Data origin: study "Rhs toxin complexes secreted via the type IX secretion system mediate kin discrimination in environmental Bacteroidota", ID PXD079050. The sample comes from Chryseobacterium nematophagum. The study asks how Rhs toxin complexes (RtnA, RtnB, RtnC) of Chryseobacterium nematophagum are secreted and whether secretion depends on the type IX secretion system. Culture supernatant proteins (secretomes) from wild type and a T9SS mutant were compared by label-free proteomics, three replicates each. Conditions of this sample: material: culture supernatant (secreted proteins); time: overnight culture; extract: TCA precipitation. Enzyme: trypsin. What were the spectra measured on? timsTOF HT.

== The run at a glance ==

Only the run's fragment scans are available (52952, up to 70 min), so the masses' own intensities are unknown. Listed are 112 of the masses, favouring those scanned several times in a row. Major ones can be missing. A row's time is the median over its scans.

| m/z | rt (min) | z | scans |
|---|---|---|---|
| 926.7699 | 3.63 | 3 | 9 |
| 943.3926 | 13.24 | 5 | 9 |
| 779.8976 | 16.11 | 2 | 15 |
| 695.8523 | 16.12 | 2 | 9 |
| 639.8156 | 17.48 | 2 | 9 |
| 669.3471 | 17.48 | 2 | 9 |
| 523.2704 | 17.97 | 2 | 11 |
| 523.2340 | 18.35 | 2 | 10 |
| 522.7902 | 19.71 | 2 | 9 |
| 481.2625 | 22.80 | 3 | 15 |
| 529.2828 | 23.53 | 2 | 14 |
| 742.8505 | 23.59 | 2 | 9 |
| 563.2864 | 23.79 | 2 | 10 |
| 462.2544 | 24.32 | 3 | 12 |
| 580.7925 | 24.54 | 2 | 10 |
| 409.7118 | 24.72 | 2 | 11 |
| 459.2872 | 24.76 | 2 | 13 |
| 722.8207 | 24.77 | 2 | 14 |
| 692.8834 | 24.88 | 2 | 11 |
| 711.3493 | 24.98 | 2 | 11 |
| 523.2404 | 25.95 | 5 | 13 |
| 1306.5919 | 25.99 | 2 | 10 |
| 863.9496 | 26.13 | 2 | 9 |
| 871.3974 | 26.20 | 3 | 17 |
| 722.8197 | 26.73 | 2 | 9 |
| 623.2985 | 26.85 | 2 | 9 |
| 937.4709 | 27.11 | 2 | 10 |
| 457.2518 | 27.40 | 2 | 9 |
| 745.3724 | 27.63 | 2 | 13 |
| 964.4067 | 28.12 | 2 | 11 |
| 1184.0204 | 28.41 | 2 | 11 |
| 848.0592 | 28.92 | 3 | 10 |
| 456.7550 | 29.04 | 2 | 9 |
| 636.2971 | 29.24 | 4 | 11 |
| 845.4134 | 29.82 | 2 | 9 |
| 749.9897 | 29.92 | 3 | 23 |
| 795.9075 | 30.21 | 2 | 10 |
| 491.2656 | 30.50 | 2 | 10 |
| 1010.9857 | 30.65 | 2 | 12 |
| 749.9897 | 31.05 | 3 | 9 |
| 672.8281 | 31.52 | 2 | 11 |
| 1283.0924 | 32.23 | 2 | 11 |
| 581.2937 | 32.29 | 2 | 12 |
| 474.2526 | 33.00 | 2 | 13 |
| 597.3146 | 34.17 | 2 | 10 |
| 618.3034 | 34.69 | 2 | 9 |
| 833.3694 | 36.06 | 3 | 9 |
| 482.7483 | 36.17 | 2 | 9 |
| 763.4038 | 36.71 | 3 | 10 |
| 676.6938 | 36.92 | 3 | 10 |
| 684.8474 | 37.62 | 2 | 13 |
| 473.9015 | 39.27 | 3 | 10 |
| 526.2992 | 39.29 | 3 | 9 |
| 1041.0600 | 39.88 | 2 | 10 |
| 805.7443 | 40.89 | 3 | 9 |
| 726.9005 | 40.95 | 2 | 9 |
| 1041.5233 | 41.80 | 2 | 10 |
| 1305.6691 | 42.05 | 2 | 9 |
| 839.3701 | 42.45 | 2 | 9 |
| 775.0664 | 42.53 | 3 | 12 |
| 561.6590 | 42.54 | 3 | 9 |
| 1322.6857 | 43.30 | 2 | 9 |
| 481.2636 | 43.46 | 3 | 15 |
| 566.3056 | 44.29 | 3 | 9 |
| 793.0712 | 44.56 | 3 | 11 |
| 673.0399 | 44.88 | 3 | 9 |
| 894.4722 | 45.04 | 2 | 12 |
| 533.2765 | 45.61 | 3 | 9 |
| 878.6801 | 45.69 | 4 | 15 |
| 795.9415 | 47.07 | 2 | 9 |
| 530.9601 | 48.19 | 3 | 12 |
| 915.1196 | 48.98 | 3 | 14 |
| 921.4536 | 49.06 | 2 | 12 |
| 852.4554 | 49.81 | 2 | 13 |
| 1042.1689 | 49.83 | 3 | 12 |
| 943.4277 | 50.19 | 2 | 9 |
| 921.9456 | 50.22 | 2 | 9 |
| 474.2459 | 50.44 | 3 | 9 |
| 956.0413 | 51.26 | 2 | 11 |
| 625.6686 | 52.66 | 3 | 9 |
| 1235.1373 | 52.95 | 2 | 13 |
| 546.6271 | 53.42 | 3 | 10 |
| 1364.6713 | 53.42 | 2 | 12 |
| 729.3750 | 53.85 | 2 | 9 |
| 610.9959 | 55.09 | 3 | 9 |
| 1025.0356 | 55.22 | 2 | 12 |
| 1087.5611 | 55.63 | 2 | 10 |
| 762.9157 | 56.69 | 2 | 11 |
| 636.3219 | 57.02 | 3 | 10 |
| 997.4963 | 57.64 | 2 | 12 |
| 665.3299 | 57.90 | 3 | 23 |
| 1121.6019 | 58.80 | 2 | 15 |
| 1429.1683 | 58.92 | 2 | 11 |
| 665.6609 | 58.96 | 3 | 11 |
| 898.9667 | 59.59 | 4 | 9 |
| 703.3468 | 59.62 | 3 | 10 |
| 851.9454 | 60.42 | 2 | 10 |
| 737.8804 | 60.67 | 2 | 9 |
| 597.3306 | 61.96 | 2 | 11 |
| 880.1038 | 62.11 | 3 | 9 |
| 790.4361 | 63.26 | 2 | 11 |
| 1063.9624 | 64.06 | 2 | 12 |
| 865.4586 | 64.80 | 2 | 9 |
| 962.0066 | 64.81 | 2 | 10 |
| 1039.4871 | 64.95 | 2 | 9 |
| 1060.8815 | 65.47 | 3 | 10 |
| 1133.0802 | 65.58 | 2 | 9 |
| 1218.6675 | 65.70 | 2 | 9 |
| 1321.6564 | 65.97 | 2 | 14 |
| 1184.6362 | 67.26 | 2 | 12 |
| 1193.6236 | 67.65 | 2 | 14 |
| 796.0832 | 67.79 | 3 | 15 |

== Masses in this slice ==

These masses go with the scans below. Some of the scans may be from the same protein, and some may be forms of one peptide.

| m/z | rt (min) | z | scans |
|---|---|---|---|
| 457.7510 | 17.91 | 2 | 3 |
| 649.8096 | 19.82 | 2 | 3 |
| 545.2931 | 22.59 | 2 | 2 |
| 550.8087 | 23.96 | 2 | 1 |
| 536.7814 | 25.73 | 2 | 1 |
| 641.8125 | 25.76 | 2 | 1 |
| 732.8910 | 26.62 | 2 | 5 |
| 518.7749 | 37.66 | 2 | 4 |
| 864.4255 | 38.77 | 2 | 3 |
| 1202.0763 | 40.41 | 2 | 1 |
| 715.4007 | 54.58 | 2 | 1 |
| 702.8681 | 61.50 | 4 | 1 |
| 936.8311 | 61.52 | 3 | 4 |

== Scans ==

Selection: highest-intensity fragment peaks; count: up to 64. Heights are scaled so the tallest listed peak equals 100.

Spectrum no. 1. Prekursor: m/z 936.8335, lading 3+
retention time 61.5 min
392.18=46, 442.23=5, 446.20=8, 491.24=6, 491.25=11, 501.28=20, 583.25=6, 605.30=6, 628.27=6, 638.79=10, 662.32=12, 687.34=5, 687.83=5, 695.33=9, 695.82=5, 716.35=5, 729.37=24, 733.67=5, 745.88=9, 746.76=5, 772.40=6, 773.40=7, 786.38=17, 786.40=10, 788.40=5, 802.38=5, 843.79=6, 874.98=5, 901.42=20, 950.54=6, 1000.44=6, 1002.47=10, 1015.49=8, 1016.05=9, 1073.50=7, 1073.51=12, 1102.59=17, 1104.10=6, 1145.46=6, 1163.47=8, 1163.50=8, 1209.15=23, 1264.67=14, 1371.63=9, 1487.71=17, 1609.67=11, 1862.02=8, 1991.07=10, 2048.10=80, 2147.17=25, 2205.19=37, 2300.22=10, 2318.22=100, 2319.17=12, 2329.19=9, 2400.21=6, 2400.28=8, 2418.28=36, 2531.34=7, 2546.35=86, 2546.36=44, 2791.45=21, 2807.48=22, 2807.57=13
Annotation:
874.98  y15++
1862.02  y16
1991.07  y17
2048.10  y18
2147.17  y19
1102.59  y20++
2318.22  y21
1209.15  y22++
2546.35  y23
392.18  b3
491.25  b4
605.30  b5
662.32  b6
1016.05  y18-NH3++
2300.22  y21-H2O
2400.28  y22-NH3
1264.67  y23-H2O++
442.23  VEVN internal
Candidates, best first:
#1 YVEVNGVGEINEISDKLFAEVEKVK [90%]

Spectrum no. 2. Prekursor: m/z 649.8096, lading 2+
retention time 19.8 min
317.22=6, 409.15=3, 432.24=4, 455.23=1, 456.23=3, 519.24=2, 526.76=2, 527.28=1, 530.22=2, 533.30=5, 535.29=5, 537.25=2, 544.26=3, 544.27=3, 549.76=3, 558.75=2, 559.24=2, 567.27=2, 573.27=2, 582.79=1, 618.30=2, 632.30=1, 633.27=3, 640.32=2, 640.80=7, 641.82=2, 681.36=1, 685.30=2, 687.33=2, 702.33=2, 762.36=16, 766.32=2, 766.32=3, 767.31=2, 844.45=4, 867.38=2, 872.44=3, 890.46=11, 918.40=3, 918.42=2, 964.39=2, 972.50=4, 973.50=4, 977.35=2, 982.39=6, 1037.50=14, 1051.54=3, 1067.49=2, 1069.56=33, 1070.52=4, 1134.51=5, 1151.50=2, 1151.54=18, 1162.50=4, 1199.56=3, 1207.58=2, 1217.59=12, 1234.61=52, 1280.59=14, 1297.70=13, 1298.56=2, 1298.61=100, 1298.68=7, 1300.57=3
Annotation:
317.22  y3
432.24  y4
533.30  y5
762.36  y7
890.46  y8
1037.50  y9
1151.54  y10
409.15  b3
537.25  b4
766.32  b6
867.38  b7
982.39  b8
872.44  y8-H2O
973.50  y9-CH4SO
567.27  y10-H2O++
519.24  b4-H2O
633.27  b5-H2O
918.40  b8-CH4SO
964.39  b8-H2O
1134.51  b10-H2O
640.80  parent-H2O++
1298.61  parent
Candidates, best first:
#1 FNM(+15.99)KNDTDLGK [99%]

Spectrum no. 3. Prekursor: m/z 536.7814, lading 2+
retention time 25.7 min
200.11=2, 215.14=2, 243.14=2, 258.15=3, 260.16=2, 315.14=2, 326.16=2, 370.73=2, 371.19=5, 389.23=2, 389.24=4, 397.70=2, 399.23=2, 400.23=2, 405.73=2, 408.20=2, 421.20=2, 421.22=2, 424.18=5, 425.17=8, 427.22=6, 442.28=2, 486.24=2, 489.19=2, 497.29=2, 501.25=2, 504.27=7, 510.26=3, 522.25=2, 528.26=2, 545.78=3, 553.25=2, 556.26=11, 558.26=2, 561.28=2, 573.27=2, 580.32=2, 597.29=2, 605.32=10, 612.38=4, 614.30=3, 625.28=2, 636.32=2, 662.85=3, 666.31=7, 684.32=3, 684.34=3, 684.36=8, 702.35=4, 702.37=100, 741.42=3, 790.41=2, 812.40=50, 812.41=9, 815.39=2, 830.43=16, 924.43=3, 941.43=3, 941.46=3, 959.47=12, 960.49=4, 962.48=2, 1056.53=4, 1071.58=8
Annotation:
389.24  y3
504.27  y4
605.32  y5
702.37  y6
830.43  y7
959.47  y8
371.19  b3
684.32  b6
258.15  y2-H2O
684.36  y6-H2O
812.41  y7-H2O
941.46  y8-H2O
666.31  b6-H2O
215.14  a2
556.26  PTDLE internal
Candidates, best first:
#1 IEQPTDLEK [99%]

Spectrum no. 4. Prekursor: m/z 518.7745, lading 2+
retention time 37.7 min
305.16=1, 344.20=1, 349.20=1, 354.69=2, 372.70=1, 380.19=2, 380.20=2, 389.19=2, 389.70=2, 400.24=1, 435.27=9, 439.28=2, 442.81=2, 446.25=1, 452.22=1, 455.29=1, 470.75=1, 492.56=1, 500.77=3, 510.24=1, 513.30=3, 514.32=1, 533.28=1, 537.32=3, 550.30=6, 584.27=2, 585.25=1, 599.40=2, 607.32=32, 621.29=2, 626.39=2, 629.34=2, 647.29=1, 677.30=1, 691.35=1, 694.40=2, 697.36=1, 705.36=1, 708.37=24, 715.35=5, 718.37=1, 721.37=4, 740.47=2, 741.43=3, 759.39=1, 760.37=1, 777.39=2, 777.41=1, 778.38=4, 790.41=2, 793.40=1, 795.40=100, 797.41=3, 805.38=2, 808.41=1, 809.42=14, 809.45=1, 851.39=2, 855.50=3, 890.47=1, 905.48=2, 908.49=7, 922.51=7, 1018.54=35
Annotation:
435.27  y3
550.30  y4
607.32  y5
708.37  y6
354.69  y6++
795.40  y7
908.49  y8
305.16  y2-NH3
533.28  y4-NH3
777.39  y7-H2O
778.38  y7-NH3
389.19  y7-H2O++
890.47  y8-H2O
584.27  b6-H2O
585.25  b6-NH3
697.36  b7-H2O
Candidates, best first:
#1 QISTGDLFR [99%]

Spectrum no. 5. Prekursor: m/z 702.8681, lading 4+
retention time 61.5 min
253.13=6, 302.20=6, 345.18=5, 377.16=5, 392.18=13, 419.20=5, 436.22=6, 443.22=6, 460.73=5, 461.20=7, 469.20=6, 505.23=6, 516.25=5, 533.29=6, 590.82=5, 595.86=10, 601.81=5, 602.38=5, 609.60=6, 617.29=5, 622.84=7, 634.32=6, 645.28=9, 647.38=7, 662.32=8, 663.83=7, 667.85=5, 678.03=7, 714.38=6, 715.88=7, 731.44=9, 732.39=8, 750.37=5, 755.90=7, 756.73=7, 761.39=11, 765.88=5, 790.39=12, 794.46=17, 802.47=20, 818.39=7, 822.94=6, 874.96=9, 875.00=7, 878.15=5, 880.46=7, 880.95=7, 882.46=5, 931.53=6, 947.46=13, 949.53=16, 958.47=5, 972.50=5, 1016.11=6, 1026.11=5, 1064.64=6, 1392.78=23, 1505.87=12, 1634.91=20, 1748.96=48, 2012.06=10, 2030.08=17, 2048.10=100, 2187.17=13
Same neutral mass as scan 1, at another charge and at about the same time. The peaks in common include that scan's b3, b6, y15++ and y18.
Annotation:
602.38  y5
731.44  y6
802.47  y7
949.53  y8
595.86  y10++
1392.78  y12
1505.87  y13
1634.91  y14
1748.96  y15
874.96  y15++
931.53  y16++
2048.10  y18
882.46  y24+++
392.18  b3
662.32  b6
761.39  b7
947.46  b9
2030.08  y18-H2O
2187.17  y20-NH3
645.28  b6-NH3
634.32  a6
Candidates, best first:
#1 YVEVNGVGEINEISDKLFAEVEKVK [90%]

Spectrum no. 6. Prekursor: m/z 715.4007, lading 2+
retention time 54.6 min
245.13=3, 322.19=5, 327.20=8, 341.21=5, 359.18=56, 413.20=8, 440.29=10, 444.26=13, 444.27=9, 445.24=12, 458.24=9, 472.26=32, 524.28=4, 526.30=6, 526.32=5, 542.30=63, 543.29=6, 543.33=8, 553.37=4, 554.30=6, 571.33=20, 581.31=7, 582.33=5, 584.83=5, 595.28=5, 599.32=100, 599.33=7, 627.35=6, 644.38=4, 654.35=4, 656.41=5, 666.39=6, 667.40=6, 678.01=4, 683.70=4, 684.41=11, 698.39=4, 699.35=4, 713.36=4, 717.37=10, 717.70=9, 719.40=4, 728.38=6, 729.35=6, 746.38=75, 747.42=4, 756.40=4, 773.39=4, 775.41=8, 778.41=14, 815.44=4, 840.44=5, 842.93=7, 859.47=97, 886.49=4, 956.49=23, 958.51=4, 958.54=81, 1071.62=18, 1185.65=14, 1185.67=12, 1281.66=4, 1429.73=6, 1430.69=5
Annotation:
445.24  y5
542.30  y6
599.32  y7
746.38  y8
859.47  y9
958.54  y10
1071.62  y11
1185.67  y12
245.13  b2
359.18  b3
472.26  b4
571.33  b5
684.41  b6
524.28  y6-H2O
581.31  y7-H2O
728.38  y8-H2O
729.35  y8-NH3
554.30  b5-NH3
444.26  a4
543.33  a5
656.41  a6
327.20  NIV internal
440.29  INIV internal
Candidates, best first:
#1 MINIVLFGPPGSGK [99%]

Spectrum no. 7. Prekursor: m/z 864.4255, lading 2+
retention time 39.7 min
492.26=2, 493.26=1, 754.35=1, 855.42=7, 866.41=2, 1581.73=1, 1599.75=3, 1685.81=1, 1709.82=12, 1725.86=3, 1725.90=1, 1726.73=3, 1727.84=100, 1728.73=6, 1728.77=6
Annotation:
492.26  y4
754.35  y6
1599.75  y14
1581.73  y14-H2O
855.42  parent-H2O++
1727.84  parent
Candidates, best first:
#1 KPTDTNGFIFDGYPR [60%]
#2 anything else [40%]

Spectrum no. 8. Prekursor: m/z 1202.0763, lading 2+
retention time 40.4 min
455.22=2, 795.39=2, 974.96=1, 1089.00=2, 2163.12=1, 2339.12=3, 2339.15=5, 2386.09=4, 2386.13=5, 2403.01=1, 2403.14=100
Annotation:
795.39  b7
2403.14  parent
Candidates, best first:
#1 NINNPEIDTYM(+15.99)SSYIDELKK [60%]
#2 anything else [40%]

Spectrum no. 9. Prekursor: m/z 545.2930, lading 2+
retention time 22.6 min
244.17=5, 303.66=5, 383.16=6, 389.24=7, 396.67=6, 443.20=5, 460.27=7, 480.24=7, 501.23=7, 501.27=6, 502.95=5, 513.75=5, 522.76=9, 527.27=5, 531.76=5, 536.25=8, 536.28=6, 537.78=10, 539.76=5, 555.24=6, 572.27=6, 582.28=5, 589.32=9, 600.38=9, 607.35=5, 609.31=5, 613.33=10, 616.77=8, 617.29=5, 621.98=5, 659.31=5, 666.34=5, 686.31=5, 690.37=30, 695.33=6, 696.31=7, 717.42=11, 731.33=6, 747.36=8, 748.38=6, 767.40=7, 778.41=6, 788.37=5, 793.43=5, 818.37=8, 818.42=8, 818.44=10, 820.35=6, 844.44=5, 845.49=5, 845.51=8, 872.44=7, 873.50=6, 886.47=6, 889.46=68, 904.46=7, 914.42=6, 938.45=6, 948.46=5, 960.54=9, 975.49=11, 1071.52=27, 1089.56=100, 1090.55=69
Annotation:
389.24  y3
460.27  y4
589.32  y5
690.37  y6
818.42  y7
889.46  y8
501.27  b5
872.44  y8-NH3
536.28  parent-H2O++
Candidates, best first:
#1 TVAQTEALEK [99%]

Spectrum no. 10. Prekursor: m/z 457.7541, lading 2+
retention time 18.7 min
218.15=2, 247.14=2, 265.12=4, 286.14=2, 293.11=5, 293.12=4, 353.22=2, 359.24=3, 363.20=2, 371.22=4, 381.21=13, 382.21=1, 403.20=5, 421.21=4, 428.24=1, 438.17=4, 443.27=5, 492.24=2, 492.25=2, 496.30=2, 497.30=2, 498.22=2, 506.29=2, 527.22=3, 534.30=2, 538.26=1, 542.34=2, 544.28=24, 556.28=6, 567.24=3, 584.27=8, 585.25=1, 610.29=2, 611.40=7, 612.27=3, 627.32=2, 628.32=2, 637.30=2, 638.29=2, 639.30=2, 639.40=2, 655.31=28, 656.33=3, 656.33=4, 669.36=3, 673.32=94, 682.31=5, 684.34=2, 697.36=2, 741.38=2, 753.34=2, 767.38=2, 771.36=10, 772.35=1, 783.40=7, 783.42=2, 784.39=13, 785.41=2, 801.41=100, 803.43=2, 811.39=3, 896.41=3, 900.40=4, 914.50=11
Annotation:
218.15  y2
381.21  y3
544.28  y4
673.32  y5
801.41  y6
371.22  b3
534.30  b4
697.36  b5
655.31  y5-H2O
783.40  y6-H2O
784.39  y6-NH3
353.22  b3-H2O
669.36  a5
914.50  parent
293.12  EY internal
403.20  KEY-H2O internal
421.21  KEY internal
527.22  EYYA internal
584.27  KEYY internal
Candidates, best first:
#1 IKEYYAK [99%]

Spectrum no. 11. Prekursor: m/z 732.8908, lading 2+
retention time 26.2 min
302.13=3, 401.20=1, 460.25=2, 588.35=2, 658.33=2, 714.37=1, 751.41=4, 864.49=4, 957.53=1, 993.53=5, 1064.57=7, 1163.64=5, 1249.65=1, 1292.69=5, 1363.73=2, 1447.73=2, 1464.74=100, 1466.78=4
Annotation:
460.25  y4
588.35  y5
751.41  y6
864.49  y7
993.53  y8
1064.57  y9
1163.64  y10
1292.69  y11
1363.73  y12
302.13  b3
401.20  b4
714.37  b7
Candidates, best first:
#1 TAEVAELYKQQGK [99%]

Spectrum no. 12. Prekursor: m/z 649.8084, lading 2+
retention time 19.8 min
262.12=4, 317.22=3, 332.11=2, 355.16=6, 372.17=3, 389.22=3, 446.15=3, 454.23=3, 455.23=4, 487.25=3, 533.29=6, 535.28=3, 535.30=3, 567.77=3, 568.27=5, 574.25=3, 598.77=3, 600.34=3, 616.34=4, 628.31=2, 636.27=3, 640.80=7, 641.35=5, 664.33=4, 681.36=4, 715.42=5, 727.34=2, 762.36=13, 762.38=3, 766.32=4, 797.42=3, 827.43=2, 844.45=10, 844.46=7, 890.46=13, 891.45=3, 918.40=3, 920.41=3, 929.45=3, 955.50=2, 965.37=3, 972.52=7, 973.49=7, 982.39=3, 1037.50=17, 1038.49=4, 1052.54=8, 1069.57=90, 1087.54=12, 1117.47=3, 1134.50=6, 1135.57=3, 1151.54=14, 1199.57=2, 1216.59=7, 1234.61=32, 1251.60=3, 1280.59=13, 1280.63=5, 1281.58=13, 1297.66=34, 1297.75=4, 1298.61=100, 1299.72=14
Same precursor as scan 2 and at about the same time. The peaks in common include that scan's b6, b8, y3, y5, y7, y8, y9 and y10.
Annotation:
317.22  y3
533.29  y5
762.36  y7
890.46  y8
1037.50  y9
1151.54  y10
262.12  b2
766.32  b6
982.39  b8
973.49  y9-CH4SO
1087.54  y10-CH4SO
965.37  b8-NH3
1134.50  b10-H2O
640.80  parent-H2O++
1298.61  parent
Candidates, best first:
#1 FNM(+15.99)KNDTDLGK [99%]

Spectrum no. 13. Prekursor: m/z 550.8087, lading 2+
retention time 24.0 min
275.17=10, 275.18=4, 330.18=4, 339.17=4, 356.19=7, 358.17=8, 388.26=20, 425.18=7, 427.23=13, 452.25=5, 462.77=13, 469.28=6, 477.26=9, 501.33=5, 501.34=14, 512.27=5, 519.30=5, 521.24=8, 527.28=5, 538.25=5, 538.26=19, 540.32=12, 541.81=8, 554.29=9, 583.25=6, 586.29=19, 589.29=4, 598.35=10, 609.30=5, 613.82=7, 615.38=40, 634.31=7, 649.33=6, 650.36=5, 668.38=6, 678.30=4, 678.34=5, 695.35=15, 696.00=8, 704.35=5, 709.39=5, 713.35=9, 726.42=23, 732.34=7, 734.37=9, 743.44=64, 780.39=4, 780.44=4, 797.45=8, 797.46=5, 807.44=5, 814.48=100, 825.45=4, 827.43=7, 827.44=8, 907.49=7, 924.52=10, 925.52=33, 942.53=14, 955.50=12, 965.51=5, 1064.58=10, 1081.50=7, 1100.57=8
Annotation:
275.17  y2
388.26  y3
501.34  y4
615.38  y5
743.44  y6
814.48  y7
942.53  y8
358.17  b4
713.35  b7
598.35  y5-NH3
726.42  y6-NH3
797.45  y7-NH3
925.52  y8-NH3
583.25  b6-NH3
695.35  b7-H2O
330.18  a4
541.81  parent-H2O++
356.19  QNL internal
427.23  AQNL internal
469.28  QNLI internal
Candidates, best first:
#1 GTQAQNLIQK [99%]

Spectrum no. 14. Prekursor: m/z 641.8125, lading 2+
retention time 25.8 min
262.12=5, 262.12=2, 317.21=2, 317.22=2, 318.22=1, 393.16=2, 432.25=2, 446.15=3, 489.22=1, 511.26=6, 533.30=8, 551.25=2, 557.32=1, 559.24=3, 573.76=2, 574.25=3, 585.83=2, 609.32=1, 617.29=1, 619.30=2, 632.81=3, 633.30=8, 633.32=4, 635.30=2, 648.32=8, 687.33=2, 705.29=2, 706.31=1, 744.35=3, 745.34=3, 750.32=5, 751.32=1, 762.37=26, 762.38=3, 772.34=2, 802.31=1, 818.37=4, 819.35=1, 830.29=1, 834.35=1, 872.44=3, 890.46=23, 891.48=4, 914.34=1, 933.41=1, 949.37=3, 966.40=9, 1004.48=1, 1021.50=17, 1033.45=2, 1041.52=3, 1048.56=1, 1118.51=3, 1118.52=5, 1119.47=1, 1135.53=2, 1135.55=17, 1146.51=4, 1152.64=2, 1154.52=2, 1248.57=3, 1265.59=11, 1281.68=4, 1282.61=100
Against scan 12, the neutral mass is about 15.99 Da lighter. Shared peaks include scan 12's b2, y3, y5, y7 and y8. Shifted by that mass: scan 12's b6 to 750.32, b8 to 966.40, y9 to 1021.50, y10 to 1135.55.
Annotation:
317.22  y3
432.25  y4
533.30  y5
648.32  y6
762.37  y7
890.46  y8
1021.50  y9
511.26  y9++
1135.55  y10
262.12  b2
393.16  b3
635.30  b5
750.32  b6
966.40  b8
744.35  y7-H2O
745.34  y7-NH3
872.44  y8-H2O
1004.48  y9-NH3
617.29  b5-H2O
834.35  b7-NH3
949.37  b8-NH3
1118.51  b10-H2O
1119.47  b10-NH3
632.81  parent-H2O++
633.30  parent-NH3++
1282.61  parent
446.15  NDTD internal
489.22  MKND internal
Candidates, best first:
#1 FNMKNDTDLGK [99%]

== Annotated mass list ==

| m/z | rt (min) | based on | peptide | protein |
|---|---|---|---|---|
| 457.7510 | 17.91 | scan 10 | IKEYYAK | adk |
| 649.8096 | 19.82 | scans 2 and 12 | FNM(+15.99)KNDTDLGK | adk |
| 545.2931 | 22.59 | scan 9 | TVAQTEALEK | adk |
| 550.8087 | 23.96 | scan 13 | GTQAQNLIQK | adk |
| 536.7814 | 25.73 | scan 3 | IEQPTDLEK | Metalloprotease (A0A3M7LD28) |
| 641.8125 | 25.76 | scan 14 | FNMKNDTDLGK | adk |
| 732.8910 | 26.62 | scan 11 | TAEVAELYKQQGK | adk |
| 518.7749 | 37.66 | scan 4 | QISTGDLFR | adk |
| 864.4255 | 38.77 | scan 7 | KPTDTNGFIFDGYPR (uncertain) | adk, if the peptide is right |
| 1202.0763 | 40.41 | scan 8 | NINNPEIDTYM(+15.99)SSYIDELKK (uncertain) | Metalloprotease (A0A3M7LD28), if the peptide is right |
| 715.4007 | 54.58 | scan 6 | MINIVLFGPPGSGK | adk |
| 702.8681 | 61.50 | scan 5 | YVEVNGVGEINEISDKLFAEVEKVK | adk |
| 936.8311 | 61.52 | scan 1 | YVEVNGVGEINEISDKLFAEVEKVK | adk |

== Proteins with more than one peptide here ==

- Scans 1, 2, 4, 5, 6, 9, 10, 11, 12, 13 and 14: 8 peptides of Adenylate kinase (adk, A0A3M7L7U9). These scans cover residues 1-24, 29-48, 90-99 and 148-192 of its 192 residues. Scan 7 may belong here too.